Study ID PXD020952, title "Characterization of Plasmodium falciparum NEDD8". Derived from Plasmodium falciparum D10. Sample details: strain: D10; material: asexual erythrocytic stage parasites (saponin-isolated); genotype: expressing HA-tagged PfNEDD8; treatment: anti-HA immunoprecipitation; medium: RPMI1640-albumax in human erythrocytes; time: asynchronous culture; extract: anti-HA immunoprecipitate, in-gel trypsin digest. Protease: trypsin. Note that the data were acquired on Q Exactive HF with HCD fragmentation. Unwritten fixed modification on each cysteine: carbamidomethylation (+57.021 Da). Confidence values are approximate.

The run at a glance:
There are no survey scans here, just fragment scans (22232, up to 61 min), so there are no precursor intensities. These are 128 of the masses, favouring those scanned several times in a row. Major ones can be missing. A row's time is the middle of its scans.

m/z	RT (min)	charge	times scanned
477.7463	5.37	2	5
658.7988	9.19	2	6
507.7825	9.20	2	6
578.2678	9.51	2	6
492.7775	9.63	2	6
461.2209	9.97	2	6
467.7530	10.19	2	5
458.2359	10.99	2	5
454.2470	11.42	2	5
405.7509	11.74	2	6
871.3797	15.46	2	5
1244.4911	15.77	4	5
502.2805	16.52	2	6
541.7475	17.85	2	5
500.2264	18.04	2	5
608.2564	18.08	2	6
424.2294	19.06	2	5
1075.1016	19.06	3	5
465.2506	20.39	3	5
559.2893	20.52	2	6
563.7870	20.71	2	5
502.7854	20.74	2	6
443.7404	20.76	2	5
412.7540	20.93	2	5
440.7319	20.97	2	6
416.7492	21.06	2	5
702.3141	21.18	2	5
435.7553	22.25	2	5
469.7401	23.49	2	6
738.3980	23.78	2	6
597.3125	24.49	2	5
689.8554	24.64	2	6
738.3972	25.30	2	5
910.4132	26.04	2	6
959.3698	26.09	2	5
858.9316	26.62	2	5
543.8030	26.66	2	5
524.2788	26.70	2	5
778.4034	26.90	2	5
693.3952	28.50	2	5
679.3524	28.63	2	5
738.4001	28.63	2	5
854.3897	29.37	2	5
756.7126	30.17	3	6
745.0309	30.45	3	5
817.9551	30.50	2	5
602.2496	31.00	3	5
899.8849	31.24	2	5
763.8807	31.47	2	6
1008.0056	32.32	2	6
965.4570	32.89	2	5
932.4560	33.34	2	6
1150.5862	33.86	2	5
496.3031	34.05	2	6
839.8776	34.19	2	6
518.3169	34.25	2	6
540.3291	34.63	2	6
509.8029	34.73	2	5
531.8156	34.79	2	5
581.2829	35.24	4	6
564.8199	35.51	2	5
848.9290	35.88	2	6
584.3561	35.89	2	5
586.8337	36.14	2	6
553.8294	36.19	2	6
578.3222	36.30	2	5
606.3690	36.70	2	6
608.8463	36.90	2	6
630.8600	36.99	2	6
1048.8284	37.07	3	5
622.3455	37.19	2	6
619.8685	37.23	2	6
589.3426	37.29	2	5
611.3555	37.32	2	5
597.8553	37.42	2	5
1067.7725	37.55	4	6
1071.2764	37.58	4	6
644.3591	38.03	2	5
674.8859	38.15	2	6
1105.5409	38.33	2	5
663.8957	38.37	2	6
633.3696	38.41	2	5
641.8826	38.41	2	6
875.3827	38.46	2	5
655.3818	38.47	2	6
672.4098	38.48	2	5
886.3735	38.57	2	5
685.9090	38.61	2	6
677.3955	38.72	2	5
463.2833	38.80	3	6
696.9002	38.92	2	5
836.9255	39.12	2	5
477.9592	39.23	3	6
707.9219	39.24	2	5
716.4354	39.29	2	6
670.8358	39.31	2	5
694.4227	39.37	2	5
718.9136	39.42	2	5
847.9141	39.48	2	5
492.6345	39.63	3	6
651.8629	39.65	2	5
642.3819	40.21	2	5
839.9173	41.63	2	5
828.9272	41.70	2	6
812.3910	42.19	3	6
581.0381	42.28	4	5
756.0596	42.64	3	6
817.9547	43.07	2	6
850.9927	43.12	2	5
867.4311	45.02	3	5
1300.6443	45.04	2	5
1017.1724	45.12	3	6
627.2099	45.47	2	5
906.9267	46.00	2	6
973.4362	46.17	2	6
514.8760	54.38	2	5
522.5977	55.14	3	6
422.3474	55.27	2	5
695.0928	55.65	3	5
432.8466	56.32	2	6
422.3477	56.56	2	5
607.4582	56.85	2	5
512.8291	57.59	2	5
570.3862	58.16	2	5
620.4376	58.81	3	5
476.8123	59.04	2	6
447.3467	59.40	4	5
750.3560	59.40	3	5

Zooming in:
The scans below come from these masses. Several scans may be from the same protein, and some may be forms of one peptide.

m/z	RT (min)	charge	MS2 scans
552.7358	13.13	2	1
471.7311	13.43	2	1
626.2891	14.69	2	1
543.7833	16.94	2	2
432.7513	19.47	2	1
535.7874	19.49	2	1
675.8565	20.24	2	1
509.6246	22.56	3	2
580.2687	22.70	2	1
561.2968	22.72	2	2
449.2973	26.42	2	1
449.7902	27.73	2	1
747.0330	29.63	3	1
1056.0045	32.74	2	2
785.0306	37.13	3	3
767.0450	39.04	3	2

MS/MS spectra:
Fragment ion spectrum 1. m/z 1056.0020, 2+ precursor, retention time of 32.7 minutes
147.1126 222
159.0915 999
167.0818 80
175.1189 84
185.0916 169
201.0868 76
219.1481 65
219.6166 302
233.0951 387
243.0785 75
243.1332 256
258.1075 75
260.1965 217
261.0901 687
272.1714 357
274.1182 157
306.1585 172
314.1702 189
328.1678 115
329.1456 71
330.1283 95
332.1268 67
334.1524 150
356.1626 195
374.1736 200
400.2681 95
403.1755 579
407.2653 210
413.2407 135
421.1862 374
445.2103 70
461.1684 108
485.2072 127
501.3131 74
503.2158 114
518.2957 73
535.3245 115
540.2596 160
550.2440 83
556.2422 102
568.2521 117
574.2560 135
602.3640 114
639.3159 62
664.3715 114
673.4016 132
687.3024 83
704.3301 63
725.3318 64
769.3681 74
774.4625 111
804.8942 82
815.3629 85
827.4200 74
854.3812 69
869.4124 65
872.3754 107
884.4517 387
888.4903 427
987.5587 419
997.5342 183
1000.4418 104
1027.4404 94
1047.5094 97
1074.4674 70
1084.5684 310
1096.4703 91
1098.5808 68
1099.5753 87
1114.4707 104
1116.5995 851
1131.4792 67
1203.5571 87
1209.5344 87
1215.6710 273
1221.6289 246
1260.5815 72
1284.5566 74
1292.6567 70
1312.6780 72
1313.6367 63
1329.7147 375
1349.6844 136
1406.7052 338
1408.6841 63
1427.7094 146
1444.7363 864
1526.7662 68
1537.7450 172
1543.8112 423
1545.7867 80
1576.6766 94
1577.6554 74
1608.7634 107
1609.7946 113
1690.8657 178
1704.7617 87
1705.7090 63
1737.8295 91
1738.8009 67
Fragment assignments:
- y1, 147.11
- y2, 260.20
- y3, 407.27
- y4, 535.32
- y5, 664.37
- y6, 827.42
- y7, 884.45
- y8, 997.53
- y9, 1084.57
- y10, 1221.63
- y11, 1292.66
- y12, 1349.68
- y13, 1406.71
- y14, 1537.75
- y14²⁺, 769.37
- y15, 1608.76
- y15²⁺, 804.89
- y16, 1737.83
- y16²⁺, 869.41
- b2, 261.09
- b3, 374.17
- b4, 503.22
- b5, 574.26
- b10, 1027.44
- b11, 1114.47
- b13, 1284.56
- b15, 1576.68
- y4-NH3, 518.30
- b2-H2O, 243.08
- b3-H2O, 356.16
- b4-H2O, 485.21
- b5-H2O, 556.24
- b12-H2O, 1209.53
- a2, 233.10
- int IEA, 314.17
- int EAM, 332.13
- int MIEA, 445.21
Plausible peptides:
1) EMIEAMGGAHSIGYEQFLK: confident
Protein: phosphatidylinositol 3-kinase (PF3D7_0515300, Q8I3V5)

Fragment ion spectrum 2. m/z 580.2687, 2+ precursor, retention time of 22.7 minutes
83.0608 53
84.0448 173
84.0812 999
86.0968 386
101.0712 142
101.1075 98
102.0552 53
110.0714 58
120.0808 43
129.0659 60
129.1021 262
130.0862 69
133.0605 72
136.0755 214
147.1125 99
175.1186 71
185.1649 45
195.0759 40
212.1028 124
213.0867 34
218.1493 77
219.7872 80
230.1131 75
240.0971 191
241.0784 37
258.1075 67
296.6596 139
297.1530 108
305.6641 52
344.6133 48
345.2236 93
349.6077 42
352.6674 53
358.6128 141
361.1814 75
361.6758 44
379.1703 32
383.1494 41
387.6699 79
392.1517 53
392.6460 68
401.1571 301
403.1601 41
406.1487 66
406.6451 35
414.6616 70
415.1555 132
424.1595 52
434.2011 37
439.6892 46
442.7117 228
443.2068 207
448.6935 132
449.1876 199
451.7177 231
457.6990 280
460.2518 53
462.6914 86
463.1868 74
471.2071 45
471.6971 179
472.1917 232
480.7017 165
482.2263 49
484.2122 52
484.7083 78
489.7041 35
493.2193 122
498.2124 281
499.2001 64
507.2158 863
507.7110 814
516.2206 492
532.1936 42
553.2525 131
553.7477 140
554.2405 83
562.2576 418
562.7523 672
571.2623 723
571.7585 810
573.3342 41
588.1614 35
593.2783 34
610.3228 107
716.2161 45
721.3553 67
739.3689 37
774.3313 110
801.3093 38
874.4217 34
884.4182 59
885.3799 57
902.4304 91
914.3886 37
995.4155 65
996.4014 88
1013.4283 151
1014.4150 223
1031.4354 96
Fragment assignments:
- y1, 147.11
- y2, 218.15
- y6, 739.37
- y7, 902.43
- y7²⁺, 451.72
- b2, 258.11
- b4, 588.16
- b5, 716.22
- b8, 1013.43
- y1-H2O, 129.10
- y1-NH3, 130.09
- y6-H2O, 721.36
- y6-H2O²⁺, 361.18
- y6-NH3²⁺, 361.68
- y7-H2O, 884.42
- y7-H2O²⁺, 442.71
- y7-NH3²⁺, 443.21
- b2-H2O, 240.10
- b2-NH3, 241.08
- b3-H2O, 403.16
- b8-H2O, 995.42
- b8-NH3, 996.40
- a1, 101.07
- a2, 230.11
- prec-H2O²⁺, 571.26
- prec-NH3²⁺, 571.76
- imm(E-H2O), 84.04
- imm(K-NH3), 84.08
- imm(L/I), 86.10
- imm(K), 101.11
- imm(E), 102.06
- imm(Y), 136.08
Plausible peptides:
1) QEYEQLIAK with a calcium ion in place of two protons (+37.947 Da) (unlocalised): fairly confident

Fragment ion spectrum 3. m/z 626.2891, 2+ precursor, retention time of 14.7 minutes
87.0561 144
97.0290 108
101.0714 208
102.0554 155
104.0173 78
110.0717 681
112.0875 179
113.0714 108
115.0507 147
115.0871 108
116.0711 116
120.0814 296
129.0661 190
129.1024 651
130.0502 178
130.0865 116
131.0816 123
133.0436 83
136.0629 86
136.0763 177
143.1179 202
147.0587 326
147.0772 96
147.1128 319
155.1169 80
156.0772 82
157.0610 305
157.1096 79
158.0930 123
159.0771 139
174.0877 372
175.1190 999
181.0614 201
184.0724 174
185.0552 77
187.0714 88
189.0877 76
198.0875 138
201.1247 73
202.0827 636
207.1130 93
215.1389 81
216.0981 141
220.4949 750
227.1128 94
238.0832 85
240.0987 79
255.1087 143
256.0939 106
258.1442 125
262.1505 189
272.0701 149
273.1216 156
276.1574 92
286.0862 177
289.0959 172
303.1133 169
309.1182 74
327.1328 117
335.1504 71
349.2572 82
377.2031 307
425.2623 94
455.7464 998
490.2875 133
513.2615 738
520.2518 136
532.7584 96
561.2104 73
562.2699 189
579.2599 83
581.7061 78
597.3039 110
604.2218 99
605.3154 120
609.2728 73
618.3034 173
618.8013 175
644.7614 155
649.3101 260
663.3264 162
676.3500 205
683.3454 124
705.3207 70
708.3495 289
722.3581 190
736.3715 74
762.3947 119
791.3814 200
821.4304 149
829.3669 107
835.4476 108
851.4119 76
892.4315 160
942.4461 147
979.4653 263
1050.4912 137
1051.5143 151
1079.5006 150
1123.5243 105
Fragment assignments:
- y1, 147.11
- y2, 276.16
- y3, 377.20
- y4, 490.29
- y5, 605.32
- y6, 676.35
- y7, 791.38
- y8, 892.43
- y9, 979.47
- y10, 1050.49
- b2, 202.08
- b3, 273.12
- y1-H2O, 129.10
- y1-NH3, 130.09
- y2-H2O, 258.14
- b2-H2O, 184.07
- b2-NH3, 185.06
- b3-H2O, 255.11
- b3-NH3, 256.09
- a1, 87.06
- a2, 174.09
- imm(E), 102.06
Plausible peptides:
1) NSASTDADITEK: confident
Protein: 60S ribosomal protein L3 (PF3D7_1027800, Q8IJC6)

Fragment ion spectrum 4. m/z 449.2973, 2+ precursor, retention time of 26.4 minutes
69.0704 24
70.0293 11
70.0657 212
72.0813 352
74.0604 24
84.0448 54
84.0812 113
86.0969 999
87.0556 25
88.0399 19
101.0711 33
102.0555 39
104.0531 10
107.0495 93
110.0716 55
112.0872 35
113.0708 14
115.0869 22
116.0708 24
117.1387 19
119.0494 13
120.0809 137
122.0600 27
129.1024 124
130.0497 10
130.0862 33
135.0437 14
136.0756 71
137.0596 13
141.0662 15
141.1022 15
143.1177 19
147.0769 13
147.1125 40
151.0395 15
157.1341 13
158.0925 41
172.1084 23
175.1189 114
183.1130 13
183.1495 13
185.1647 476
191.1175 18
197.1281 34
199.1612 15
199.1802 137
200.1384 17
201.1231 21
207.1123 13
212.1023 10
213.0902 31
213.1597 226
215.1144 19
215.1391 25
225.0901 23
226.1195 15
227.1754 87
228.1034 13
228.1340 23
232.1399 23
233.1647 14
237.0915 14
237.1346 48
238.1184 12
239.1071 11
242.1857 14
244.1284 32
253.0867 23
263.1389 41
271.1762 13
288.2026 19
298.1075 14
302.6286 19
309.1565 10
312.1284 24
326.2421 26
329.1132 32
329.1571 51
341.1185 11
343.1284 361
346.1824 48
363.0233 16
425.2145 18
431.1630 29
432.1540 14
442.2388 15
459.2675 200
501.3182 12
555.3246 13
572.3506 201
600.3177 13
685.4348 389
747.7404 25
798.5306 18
Fragment assignments:
- y1, 175.12
- y2, 232.14
- y3, 346.18
- y4, 459.27
- y5, 572.35
- y6, 685.43
- b2, 213.16
- b3, 326.24
- y1-NH3, 158.09
- y2-NH3, 215.11
- y3-NH3, 329.16
- y4-NH3, 442.24
- y5-NH3, 555.32
- a2, 185.16
- int II-CO, 199.18
- int LN-CO, 200.14
- int II, 227.18
- int LN, 228.13
- imm(V), 72.08
- imm(L/I), 86.10
- imm(N), 87.06
- imm(R-NH3), 112.09
Plausible peptides:
1) VIIILNGR: confident
Protein: 60S ribosomal protein L27 (PF3D7_1460700, Q8IKM5)

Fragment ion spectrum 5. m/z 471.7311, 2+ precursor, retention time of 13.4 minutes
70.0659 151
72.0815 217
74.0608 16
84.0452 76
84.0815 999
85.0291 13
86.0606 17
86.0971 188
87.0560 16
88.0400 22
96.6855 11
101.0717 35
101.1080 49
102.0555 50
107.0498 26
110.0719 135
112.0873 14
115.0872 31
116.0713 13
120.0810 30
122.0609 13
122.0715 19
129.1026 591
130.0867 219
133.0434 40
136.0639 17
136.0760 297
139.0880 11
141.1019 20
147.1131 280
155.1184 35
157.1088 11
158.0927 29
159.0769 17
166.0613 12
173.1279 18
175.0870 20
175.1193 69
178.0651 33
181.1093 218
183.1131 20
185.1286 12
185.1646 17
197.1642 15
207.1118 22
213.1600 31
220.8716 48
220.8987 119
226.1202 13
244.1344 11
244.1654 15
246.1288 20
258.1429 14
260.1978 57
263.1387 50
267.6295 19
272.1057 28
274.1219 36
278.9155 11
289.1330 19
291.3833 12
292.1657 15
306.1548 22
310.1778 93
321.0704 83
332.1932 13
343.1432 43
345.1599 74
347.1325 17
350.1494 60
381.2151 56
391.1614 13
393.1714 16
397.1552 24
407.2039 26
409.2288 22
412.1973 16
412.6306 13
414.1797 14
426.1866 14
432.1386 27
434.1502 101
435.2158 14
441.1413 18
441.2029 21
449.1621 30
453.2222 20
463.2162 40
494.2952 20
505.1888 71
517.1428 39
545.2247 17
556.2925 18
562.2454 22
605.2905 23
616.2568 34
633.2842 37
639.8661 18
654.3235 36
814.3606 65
Fragment assignments:
- y1, 147.11
- y2, 310.18
- y3, 381.22
- y4, 494.30
- y5, 654.32
- y6, 814.36
- b2, 289.13
- b3, 449.16
- b4, 562.25
- b5, 633.28
- y1-H2O, 129.10
- y1-NH3, 130.09
- y2-H2O, 292.17
- b2-NH3, 272.11
- b3-NH3, 432.14
- b4-NH3, 545.22
- b5-NH3, 616.26
- a1, 101.11
- a5, 605.29
- prec-NH3²⁺, 463.22
- int CLA, 345.16
- int CCL, 434.15
- int CCLA, 505.19
- imm(K-NH3), 84.08
- imm(L/I), 86.10
- imm(C(cam)), 133.04
- imm(Y), 136.08
Plausible peptides:
1) KCCLAYK: confident
Protein: phosphatidylinositol 3-kinase (PF3D7_0515300, Q8I3V5)

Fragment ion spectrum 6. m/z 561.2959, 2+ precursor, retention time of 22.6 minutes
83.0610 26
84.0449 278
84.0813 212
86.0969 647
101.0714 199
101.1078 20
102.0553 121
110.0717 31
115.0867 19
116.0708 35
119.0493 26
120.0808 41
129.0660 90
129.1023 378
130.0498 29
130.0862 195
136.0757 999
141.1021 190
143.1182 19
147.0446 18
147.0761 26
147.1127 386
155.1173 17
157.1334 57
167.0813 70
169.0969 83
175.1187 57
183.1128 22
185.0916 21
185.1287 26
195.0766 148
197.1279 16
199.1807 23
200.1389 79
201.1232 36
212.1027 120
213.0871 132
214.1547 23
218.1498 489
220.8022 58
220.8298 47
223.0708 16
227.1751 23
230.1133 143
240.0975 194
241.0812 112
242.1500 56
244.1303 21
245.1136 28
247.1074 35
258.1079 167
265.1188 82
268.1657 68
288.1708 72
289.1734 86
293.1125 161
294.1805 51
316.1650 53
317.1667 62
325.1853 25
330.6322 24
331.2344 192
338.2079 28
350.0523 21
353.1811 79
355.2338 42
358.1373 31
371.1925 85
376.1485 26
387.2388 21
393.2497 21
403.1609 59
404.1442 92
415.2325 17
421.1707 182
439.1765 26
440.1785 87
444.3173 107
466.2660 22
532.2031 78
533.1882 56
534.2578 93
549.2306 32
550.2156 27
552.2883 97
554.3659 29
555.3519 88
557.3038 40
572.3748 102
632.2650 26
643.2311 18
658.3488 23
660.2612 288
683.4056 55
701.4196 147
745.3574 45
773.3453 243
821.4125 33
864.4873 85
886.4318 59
Compared with scan 2, this peptide measures about 37.95 Da lighter. The peaks in common include that scan's b2, y1 and y2. Shifted by that mass: that scan's b4 to 550.22, y6 to 701.42, y7 to 864.49.
Fragment assignments:
- y1, 147.11
- y2, 218.15
- y3, 331.23
- y4, 444.32
- y5, 572.37
- y6, 701.42
- y7, 864.49
- b2, 258.11
- b3, 421.17
- b4, 550.22
- y1-H2O, 129.10
- y1-NH3, 130.09
- y2-H2O, 200.14
- y2-NH3, 201.12
- y5-NH3, 555.35
- y6-H2O, 683.41
- b2-H2O, 240.10
- b2-NH3, 241.08
- b3-H2O, 403.16
- b3-NH3, 404.14
- b4-H2O, 532.20
- b4-NH3, 533.19
- b5-H2O, 660.26
- b6-H2O, 773.35
- b7-H2O, 886.43
- a1, 101.07
- a2, 230.11
- prec-H2O²⁺, 552.29
- int IA-CO, 157.13
- int IA, 185.13
- int LI-CO, 199.18
- int QL-CO, 214.15
- int LI, 227.18
- int QL, 242.15
- int EY-CO, 265.12
- int EY, 293.11
- int EQL-H2O, 353.18
- int QLI, 355.23
- int EQL, 371.19
- int YEQL, 534.26
- imm(E-H2O), 84.04
- imm(K-NH3), 84.08
- imm(L/I), 86.10
- imm(K), 101.11
- imm(E), 102.06
- imm(Y), 136.08
Plausible peptides:
1) QEYEQLIAK: confident

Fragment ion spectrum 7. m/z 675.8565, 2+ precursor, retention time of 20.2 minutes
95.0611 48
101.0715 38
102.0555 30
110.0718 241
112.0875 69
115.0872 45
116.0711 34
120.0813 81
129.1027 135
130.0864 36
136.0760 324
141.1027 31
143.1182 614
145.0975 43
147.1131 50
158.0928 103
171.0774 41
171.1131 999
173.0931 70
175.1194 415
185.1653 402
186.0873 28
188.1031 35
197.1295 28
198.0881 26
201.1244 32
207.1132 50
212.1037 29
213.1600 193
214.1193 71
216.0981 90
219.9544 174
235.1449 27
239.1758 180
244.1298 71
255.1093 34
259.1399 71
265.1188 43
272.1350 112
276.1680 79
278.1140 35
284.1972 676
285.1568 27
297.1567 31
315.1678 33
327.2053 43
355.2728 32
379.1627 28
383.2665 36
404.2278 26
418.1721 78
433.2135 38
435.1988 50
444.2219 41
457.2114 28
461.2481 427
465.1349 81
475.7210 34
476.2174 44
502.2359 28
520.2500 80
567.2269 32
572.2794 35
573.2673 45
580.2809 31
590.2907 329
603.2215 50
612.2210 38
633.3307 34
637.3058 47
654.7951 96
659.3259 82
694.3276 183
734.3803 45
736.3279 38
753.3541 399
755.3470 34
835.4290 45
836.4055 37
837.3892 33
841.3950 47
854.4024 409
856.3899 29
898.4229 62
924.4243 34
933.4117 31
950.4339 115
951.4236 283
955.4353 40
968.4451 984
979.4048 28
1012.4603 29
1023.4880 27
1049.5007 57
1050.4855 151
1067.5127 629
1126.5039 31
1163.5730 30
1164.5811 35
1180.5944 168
Fragment assignments:
- y1, 175.12
- y2, 276.17
- y3, 404.23
- y4, 461.25
- y5, 590.29
- y6, 753.35
- y7, 854.40
- y8, 968.45
- y9, 1067.51
- y10, 1180.59
- b2, 171.11
- b3, 284.20
- b4, 383.27
- y1-NH3, 158.09
- y2-NH3, 259.14
- y4-NH3, 444.22
- y5-H2O, 572.28
- y5-NH3, 573.27
- y6-NH3, 736.33
- y8-H2O, 950.43
- y8-NH3, 951.42
- y8-H2O²⁺, 475.72
- y8-NH3²⁺, 476.22
- y9-H2O, 1049.50
- y9-NH3, 1050.49
- y10-NH3, 1163.57
- a2, 143.12
- a4, 355.27
- int VI-CO, 185.17
- int GQ, 186.09
- int NT-CO, 188.10
- int NT-H2O, 198.09
- int VI, 213.16
- int VN, 214.12
- int NT, 216.10
- int TY, 265.12
- int VNT-H2O, 297.16
- int VNT, 315.17
- int IVN, 327.21
- int NTY, 379.16
- imm(Q), 101.07
- imm(E), 102.06
- imm(R-NH3), 112.09
- imm(Y), 136.08
- y10-NH3 M+1, 1164.58
Plausible peptides:
1) AVIVNTYEGQTR: confident
Protein: 60S ribosomal protein L27 (PF3D7_1460700, Q8IKM5)

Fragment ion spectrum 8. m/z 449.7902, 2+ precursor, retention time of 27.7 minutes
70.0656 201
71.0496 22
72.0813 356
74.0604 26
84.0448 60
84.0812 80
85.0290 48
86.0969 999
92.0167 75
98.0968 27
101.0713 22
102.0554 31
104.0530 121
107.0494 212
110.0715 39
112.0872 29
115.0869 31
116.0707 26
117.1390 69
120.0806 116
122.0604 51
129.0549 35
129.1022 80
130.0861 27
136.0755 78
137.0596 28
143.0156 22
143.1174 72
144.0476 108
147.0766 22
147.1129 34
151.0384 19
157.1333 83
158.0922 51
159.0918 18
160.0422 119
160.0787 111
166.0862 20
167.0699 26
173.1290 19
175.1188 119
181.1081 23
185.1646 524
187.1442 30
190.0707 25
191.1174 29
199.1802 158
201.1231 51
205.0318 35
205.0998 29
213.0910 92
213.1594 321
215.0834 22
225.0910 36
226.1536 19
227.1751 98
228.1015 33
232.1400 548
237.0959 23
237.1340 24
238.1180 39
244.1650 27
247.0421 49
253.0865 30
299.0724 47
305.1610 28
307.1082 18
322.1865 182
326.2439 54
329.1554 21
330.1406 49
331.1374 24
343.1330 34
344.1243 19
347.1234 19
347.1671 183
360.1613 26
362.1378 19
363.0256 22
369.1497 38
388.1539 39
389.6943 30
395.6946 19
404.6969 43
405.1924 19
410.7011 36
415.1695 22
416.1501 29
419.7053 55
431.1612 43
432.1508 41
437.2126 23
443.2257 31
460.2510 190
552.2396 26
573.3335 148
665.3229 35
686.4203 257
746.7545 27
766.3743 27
Relative to scan 4, the neutral mass is about 0.99 Da heavier. Recurring here: scan 4's b2, b3, y1 and y2. Moved by the same mass: scan 4's y3 to 347.17, y4 to 460.25, y5 to 573.33, y6 to 686.42.
Fragment assignments:
- y1, 175.12
- y2, 232.14
- y3, 347.17
- y4, 460.25
- y5, 573.33
- y6, 686.42
- b2, 213.16
- b3, 326.24
- y1-NH3, 158.09
- y3-H2O, 329.16
- y3-NH3, 330.14
- y4-NH3, 443.23
- a2, 185.16
- int II-CO, 199.18
- int II, 227.18
- imm(V), 72.08
- imm(L/I), 86.10
- imm(R-NH3), 112.09
Plausible peptides:
1) VIIILN(deam)GR: confident
Protein: 60S ribosomal protein L27 (PF3D7_1460700, Q8IKM5)

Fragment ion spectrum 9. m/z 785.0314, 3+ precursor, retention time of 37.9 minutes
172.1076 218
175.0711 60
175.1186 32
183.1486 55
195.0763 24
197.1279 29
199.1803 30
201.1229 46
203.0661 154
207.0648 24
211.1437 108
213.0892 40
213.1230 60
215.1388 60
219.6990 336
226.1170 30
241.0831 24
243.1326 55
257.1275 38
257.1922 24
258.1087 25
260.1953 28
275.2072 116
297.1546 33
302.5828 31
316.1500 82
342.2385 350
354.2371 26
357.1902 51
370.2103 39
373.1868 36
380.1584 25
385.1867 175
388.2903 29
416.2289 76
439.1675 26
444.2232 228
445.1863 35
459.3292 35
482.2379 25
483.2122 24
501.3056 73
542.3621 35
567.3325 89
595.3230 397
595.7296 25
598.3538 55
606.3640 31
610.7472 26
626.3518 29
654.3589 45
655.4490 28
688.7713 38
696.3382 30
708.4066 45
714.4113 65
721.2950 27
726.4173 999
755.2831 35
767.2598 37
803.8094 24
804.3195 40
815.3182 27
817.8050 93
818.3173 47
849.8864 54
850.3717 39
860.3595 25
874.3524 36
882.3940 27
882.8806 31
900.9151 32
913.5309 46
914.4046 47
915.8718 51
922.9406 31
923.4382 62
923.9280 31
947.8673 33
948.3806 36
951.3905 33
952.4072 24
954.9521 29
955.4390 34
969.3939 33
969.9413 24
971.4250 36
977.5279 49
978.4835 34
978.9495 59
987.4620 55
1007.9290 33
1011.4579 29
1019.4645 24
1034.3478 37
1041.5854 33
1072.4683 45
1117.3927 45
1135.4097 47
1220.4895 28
Fragment assignments:
- y2, 275.21
- y3, 388.29
- y4, 459.33
- y5, 606.36
- y8, 977.53
- y15²⁺, 954.95
- y16²⁺, 1019.46
- b2, 203.07
- b3, 316.15
- b4, 445.19
- b8, 1034.35
- b9, 1135.41
- y5-CH4SO, 542.36
- y6-CH4SO, 655.45
- y7-NH3²⁺, 416.23
- y8-CH4SO, 913.53
- y9-CH4SO, 1041.59
- y15-CH4SO²⁺, 922.94
- y16-CH4SO²⁺, 987.46
- b9-H2O, 1117.39
- a2, 175.07
- y15-CH4SO²⁺ M+1, 923.44
Plausible peptides:
1) SDLEMQYETLQEELM(ox)ALKK and a potassium ion in place of a proton (+37.956 Da), position not fixed by the fragments: tentative

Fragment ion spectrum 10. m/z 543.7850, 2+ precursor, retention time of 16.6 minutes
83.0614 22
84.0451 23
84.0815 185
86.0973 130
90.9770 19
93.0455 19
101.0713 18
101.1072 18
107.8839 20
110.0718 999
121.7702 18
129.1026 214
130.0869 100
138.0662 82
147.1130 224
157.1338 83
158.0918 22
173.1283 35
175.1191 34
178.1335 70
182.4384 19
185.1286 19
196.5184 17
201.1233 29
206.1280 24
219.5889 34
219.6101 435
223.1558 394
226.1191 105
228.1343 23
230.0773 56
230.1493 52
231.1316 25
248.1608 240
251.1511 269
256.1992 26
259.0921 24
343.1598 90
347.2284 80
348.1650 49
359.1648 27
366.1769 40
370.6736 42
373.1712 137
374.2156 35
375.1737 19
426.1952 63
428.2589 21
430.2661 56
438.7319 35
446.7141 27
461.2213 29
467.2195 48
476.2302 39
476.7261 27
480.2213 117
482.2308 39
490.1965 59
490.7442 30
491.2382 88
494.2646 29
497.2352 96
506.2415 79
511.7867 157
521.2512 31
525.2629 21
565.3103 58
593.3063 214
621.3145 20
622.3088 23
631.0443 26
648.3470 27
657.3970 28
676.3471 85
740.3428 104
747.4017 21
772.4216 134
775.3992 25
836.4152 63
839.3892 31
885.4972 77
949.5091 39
Fragment assignments:
- y1, 147.11
- y2, 248.16
- y3, 347.23
- y4, 494.26
- y7, 836.42
- y8, 949.51
- b2, 251.15
- b3, 366.18
- b4, 480.22
- b5, 593.31
- b6, 740.34
- b6²⁺, 370.67
- y1-H2O, 129.10
- y1-NH3, 130.09
- y2-H2O, 230.15
- y2-NH3, 231.13
- y4-CH4SO, 430.27
- y6-CH4SO, 657.40
- y7-CH4SO, 772.42
- b3-H2O, 348.17
- b6-CH4SO, 676.35
- a2, 223.16
- a5, 565.31
- prec-CH4SO²⁺, 511.79
- int VT-CO, 173.13
- int VT, 201.12
- int NL, 228.13
- int DN, 230.08
- int LDN, 343.16
- int DNLM(ox), 490.20
- imm(K-NH3), 84.08
- imm(L/I), 86.10
- imm(K), 101.11
- imm(H), 110.07
Plausible peptides:
1) HLDNLM(ox)VTK: confident
Protein: phosphatidylinositol 3-kinase (PF3D7_0515300, Q8I3V5)

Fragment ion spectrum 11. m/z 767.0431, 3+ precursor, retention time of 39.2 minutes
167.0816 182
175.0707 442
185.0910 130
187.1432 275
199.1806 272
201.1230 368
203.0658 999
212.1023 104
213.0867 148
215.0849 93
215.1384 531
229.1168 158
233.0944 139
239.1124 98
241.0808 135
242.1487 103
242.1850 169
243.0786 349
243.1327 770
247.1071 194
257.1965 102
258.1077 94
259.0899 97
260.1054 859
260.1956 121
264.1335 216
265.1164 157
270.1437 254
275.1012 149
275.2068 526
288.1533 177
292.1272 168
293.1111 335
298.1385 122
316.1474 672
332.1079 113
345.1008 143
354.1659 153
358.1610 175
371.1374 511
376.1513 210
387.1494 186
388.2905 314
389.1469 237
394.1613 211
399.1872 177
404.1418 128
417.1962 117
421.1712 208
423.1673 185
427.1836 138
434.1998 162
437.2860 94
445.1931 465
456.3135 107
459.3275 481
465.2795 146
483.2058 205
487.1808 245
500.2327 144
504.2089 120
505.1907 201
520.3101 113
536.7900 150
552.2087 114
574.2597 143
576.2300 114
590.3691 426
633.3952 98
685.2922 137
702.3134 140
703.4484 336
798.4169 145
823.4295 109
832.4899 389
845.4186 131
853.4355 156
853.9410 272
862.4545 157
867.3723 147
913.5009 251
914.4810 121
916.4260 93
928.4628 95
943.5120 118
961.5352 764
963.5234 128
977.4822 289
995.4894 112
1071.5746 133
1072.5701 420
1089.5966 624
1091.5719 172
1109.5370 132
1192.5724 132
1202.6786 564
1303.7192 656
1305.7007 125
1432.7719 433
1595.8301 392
Fragment assignments:
- y2, 275.21
- y3, 388.29
- y4, 459.33
- y5, 590.37
- y6, 703.45
- y7, 832.49
- y8, 961.54
- y9, 1089.60
- y10, 1202.68
- y11, 1303.72
- y12, 1432.77
- y13, 1595.83
- y13²⁺, 798.42
- y14²⁺, 862.45
- b2, 203.07
- b3, 316.15
- b4, 445.19
- b5, 576.23
- y2-H2O, 257.20
- y8-H2O, 943.51
- y9-H2O, 1071.57
- y9-NH3, 1072.57
- y9-NH3²⁺, 536.79
- y14-H2O²⁺, 853.44
- y14-NH3²⁺, 853.94
- b3-H2O, 298.14
- b4-H2O, 427.18
- a2, 175.07
- a3, 288.15
- a4, 417.20
- int TL-CO, 187.14
- int DL-CO, 201.12
- int TL, 215.14
- int DL, 229.12
- int EE-H2O, 241.08
- int LQ, 242.15
- int LK, 242.19
- int LE, 243.13
- int QE, 258.11
- int EE, 259.09
- int MQ, 260.11
- int QY-CO, 264.13
- int YE-CO, 265.12
- int YE-H2O, 275.10
- int QY, 292.13
- int YE, 293.11
- int DLE, 358.16
- int EMQ-H2O, 371.14
- int YET-H2O, 376.15
- int QEE, 387.15
- int EMQ, 389.15
- int YET, 394.16
- int QYE, 421.17
- int MQY, 423.17
- int LQEE, 500.23
- int EMQY, 552.21
Plausible peptides:
1) SDLEMQYETLQEELMALKK: confident

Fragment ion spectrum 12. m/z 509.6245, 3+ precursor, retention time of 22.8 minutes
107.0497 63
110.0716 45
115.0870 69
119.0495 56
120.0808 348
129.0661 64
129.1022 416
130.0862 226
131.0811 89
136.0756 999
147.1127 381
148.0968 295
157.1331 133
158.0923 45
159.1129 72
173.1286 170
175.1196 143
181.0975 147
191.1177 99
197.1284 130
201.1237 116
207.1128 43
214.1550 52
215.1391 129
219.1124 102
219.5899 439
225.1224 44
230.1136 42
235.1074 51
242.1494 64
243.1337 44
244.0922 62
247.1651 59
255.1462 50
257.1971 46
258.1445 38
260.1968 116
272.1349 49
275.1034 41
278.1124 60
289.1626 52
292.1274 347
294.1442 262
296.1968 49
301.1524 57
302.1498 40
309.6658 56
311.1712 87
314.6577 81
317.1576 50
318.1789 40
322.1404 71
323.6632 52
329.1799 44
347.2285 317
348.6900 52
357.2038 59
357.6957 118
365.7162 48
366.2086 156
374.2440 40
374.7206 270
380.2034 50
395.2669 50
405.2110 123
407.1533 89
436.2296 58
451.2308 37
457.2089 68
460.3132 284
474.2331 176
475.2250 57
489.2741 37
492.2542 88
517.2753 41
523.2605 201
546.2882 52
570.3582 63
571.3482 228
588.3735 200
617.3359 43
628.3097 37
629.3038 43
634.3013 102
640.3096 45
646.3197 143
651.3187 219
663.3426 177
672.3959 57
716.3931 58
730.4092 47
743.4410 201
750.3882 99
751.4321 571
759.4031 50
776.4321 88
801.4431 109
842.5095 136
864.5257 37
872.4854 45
Fragment assignments:
- y1, 147.11
- y2, 260.20
- y3, 347.23
- y4, 460.31
- y5, 588.37
- y6, 751.43
- y7, 864.53
- b2, 257.20
- b2²⁺, 129.10
- b5, 663.34
- b6, 776.43
- y1-NH3, 130.09
- y5-H2O, 570.36
- y5-NH3, 571.35
- b4-NH3, 517.28
- b5-NH3, 646.32
- b5-NH3²⁺, 323.66
- b6-NH3, 759.40
- b6-NH3²⁺, 380.20
- int QLS-H2O, 311.17
- int QLS, 329.18
- int IYQ, 405.21
- int YNE, 407.15
- imm(Y), 136.08
Plausible peptides:
1) KKYNEIYQLSIK: confident
Protein: phosphatidylinositol 3-kinase (PF3D7_0515300, Q8I3V5)

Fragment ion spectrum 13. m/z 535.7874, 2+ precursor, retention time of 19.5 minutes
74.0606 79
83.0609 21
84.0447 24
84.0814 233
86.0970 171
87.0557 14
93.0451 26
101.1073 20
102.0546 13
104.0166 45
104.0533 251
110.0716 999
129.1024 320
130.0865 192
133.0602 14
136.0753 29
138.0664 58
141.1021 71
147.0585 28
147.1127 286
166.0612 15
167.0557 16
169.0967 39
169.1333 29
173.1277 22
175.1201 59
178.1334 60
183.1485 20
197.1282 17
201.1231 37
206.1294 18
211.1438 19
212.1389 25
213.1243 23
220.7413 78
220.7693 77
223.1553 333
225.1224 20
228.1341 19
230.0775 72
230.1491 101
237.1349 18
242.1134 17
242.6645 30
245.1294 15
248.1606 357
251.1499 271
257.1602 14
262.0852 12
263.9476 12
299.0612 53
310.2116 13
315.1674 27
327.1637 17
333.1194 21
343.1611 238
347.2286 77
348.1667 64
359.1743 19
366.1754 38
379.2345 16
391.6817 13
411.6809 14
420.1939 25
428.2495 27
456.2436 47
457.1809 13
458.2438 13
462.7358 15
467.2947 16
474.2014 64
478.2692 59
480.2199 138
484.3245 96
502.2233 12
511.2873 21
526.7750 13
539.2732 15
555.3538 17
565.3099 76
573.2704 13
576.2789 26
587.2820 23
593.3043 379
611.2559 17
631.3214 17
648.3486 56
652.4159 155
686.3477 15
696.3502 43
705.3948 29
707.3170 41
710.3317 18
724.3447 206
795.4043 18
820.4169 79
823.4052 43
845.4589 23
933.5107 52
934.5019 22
Against scan 10, the neutral mass is about 16.00 Da lighter. The peaks in common include scan 10's b2, b3, b4, b5, y1, y2 and y3. Moved by the same mass: that scan's b6 to 724.34, y4 to 478.27, y7 to 820.42, y8 to 933.51.
Fragment assignments:
- y1, 147.11
- y2, 248.16
- y3, 347.23
- y4, 478.27
- y6, 705.39
- y7, 820.42
- y8, 933.51
- b2, 251.15
- b3, 366.18
- b4, 480.22
- b5, 593.30
- b6, 724.34
- b7, 823.41
- b8²⁺, 462.74
- y1-H2O, 129.10
- y1-NH3, 130.09
- y2-H2O, 230.15
- b3-H2O, 348.17
- b5-NH3, 576.28
- b6-NH3, 707.32
- a2, 223.16
- a5, 565.31
- a6, 696.35
- int VT-CO, 173.13
- int VT, 201.12
- int NL, 228.13
- int DN, 230.08
- int LM, 245.13
- int LDN, 343.16
- int NLM, 359.17
- int LDNL, 456.24
- int NLMV, 458.24
- int DNLM, 474.20
- imm(T), 74.06
- imm(K-NH3), 84.08
- imm(L/I), 86.10
- imm(N), 87.06
- imm(K), 101.11
- imm(M), 104.05
- imm(H), 110.07
Plausible peptides:
1) HLDNLMVTK: confident
Protein: phosphatidylinositol 3-kinase (PF3D7_0515300, Q8I3V5)

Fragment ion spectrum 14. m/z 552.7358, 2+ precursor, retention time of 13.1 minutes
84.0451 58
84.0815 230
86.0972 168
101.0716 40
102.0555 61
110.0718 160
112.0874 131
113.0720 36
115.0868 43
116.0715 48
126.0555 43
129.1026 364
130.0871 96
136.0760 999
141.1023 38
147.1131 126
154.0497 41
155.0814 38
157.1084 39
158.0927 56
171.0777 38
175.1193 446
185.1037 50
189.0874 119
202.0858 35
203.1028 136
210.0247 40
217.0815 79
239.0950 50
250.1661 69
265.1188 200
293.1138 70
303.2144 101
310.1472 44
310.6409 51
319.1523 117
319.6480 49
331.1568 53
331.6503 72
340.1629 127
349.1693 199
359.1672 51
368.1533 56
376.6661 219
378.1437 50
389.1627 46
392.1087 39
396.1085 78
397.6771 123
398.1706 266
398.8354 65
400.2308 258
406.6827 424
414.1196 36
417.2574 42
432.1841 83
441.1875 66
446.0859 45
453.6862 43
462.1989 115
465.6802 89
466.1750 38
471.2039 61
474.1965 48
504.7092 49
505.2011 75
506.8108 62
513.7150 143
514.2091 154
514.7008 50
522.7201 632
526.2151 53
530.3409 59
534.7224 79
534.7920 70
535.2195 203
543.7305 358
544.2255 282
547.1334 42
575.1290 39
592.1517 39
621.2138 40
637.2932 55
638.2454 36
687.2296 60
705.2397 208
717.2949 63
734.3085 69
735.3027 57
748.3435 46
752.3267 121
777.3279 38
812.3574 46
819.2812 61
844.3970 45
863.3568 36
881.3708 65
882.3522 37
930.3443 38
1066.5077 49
Fragment assignments:
- y1, 175.12
- y2, 303.21
- y3, 417.26
- y4, 530.34
- y6, 812.36
- y6²⁺, 406.68
- y7²⁺, 471.20
- b2, 293.11
- b3, 446.09
- b4, 575.13
- b7, 930.34
- b7²⁺, 465.68
- y1-H2O, 157.11
- y1-NH3, 158.09
- y3-NH3, 400.23
- y6-H2O²⁺, 397.68
- y6-NH3²⁺, 398.17
- y7-H2O²⁺, 462.20
- a2, 265.12
- a4, 547.13
- prec-H2O²⁺, 543.73
- prec-NH3²⁺, 544.23
- int D(ca)EI, 396.11
- imm(E-H2O), 84.05
- imm(K-NH3), 84.08
- imm(L/I), 86.10
- imm(E), 102.06
- imm(R-NH3), 112.09
- imm(Y), 136.08
Plausible peptides:
1) YEDEINKR with a calcium ion in place of two protons (+37.947 Da); the site is not settled: fairly confident

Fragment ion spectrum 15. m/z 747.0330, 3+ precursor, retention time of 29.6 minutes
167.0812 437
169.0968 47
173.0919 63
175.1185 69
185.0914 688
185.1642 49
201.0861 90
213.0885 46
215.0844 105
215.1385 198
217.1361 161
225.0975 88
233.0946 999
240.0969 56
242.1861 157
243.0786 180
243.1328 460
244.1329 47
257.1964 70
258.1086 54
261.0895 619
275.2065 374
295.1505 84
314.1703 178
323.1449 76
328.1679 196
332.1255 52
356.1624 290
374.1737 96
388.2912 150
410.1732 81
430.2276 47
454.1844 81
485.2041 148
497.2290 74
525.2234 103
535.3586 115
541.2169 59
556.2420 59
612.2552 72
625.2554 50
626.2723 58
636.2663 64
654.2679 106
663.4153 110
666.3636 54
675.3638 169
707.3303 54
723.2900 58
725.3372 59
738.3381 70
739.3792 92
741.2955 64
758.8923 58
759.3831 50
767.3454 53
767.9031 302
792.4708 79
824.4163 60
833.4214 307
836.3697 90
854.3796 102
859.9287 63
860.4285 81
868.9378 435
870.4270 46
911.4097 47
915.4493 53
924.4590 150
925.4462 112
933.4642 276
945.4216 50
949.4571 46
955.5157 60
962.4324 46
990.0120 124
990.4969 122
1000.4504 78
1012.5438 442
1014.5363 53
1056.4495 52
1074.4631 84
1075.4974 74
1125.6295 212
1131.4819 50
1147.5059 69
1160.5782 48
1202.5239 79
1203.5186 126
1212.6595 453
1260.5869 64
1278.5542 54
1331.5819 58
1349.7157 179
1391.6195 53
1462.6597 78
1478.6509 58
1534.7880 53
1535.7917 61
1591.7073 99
Relative to scan 1, this peptide measures about 128.09 Da heavier. Recurring here: that scan's b2 and b3. Moved by the same mass: that scan's y1 to 275.21 (y2 here), y2 to 388.29 (y3 here), y3 to 535.36 (y4 here), y4 to 663.42 (y5 here), y6 to 955.52 (y7 here).
Fragment assignments:
- y2, 275.21
- y3, 388.29
- y4, 535.36
- y5, 663.42
- y7, 955.52
- y8, 1012.54
- y9, 1125.63
- y10, 1212.66
- y11, 1349.72
- y11²⁺, 675.36
- y14, 1534.79
- y14²⁺, 767.90
- y15²⁺, 833.42
- y16²⁺, 868.94
- y17²⁺, 933.46
- y18²⁺, 990.01
- b2, 261.09
- b3, 374.17
- y2-H2O, 257.20
- y11-H2O²⁺, 666.36
- y14-H2O²⁺, 758.89
- y14-NH3²⁺, 759.38
- y15-H2O²⁺, 824.42
- y16-H2O²⁺, 859.93
- y16-NH3²⁺, 860.43
- y17-H2O²⁺, 924.46
- b2-H2O, 243.08
- b3-H2O, 356.16
- b4-H2O, 485.20
- b5-H2O, 556.24
- a2, 233.09
- int EA-CO, 173.09
- int EA, 201.09
- int IE-CO, 215.14
- int HS, 225.10
- int EQ-H2O, 240.10
- int LK, 242.19
- int IE, 243.13
- int EQ, 258.11
- int IEA, 314.17
- int GGAH, 323.14
- int EAM, 332.13
- y14 M+1, 1535.79
Plausible peptides:
1) EMIEAMGGAHSIGYEQFLKK: confident
Protein: phosphatidylinositol 3-kinase (PF3D7_0515300, Q8I3V5)

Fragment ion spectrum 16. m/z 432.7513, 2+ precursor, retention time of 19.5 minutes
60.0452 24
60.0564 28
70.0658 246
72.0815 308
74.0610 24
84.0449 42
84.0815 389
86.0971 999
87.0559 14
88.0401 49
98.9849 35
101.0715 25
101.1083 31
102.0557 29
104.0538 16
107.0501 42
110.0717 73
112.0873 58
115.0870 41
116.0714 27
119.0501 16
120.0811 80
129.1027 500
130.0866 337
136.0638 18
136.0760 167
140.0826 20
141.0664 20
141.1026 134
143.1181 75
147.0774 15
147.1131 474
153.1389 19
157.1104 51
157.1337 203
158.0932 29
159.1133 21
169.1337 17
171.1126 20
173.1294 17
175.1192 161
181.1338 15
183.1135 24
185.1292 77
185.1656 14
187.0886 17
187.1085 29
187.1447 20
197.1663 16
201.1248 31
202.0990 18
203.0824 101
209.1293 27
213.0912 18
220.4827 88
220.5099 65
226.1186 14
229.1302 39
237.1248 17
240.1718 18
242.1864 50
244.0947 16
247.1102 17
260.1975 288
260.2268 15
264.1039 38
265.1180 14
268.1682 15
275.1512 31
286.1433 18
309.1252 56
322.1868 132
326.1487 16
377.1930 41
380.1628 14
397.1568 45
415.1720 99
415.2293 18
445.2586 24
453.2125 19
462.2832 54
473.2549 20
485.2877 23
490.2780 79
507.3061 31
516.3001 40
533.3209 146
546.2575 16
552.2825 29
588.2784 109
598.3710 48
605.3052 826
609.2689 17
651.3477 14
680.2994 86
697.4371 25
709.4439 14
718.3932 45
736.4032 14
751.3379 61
Fragment assignments:
- y1, 147.11
- y2, 260.20
- b3, 377.19
- b4, 490.28
- b5, 605.31
- b6, 718.39
- y1-H2O, 129.10
- y1-NH3, 130.09
- y2-H2O, 242.19
- b4-NH3, 473.25
- b5-NH3, 588.28
- a4, 462.28
- int GL-CO, 143.12
- int GL, 171.11
- imm(K-NH3), 84.08
- imm(L/I), 86.10
- imm(D), 88.04
- imm(K), 101.11
- imm(R-NH3), 112.09
- imm(Y), 136.08
Plausible peptides:
1) RYGLDLK: fairly confident
Protein: phosphatidylinositol 3-kinase (PF3D7_0515300, Q8I3V5)

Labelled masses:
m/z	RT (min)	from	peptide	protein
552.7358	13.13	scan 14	YEDEINKR + a calcium ion in place of two protons (+37.947 Da) (site open)	-
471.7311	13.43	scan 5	KCCLAYK	phosphatidylinositol 3-kinase (Q8I3V5)
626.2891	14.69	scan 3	NSASTDADITEK	60S ribosomal protein L3 (Q8IJC6)
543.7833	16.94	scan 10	HLDNLM(ox)VTK	phosphatidylinositol 3-kinase (Q8I3V5)
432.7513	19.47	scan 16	RYGLDLK	phosphatidylinositol 3-kinase (Q8I3V5)
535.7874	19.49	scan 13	HLDNLMVTK	phosphatidylinositol 3-kinase (Q8I3V5)
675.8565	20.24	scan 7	AVIVNTYEGQTR	60S ribosomal protein L27 (Q8IKM5)
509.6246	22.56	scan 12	KKYNEIYQLSIK	phosphatidylinositol 3-kinase (Q8I3V5)
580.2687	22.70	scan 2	QEYEQLIAK + a calcium ion in place of two protons (+37.947 Da) (site open)	-
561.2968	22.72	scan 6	QEYEQLIAK	-
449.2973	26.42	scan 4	VIIILNGR	60S ribosomal protein L27 (Q8IKM5)
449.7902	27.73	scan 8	VIIILN(deam)GR	60S ribosomal protein L27 (Q8IKM5)
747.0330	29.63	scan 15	EMIEAMGGAHSIGYEQFLKK	phosphatidylinositol 3-kinase (Q8I3V5)
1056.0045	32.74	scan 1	EMIEAMGGAHSIGYEQFLK	phosphatidylinositol 3-kinase (Q8I3V5)
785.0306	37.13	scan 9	SDLEMQYETLQEELM(ox)ALKK with a potassium ion in place of a proton (+37.956 Da) (unlocalised) (only a guess)	-
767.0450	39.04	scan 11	SDLEMQYETLQEELMALKK	-

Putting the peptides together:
- Scans 1, 5, 10, 12, 13, 15 and 16: 6 peptides of phosphatidylinositol 3-kinase (PF3D7_0515300, Q8I3V5). These scans cover residues 1865-1876, 1905-1911, 1992-2000 and 2029-2054 of its 2133 residues.
- Scans 4, 7 and 8: 2 peptides of 60S ribosomal protein L27 (PF3D7_1460700, Q8IKM5). These scans cover residues 10-17 and 23-34 of its 146 residues.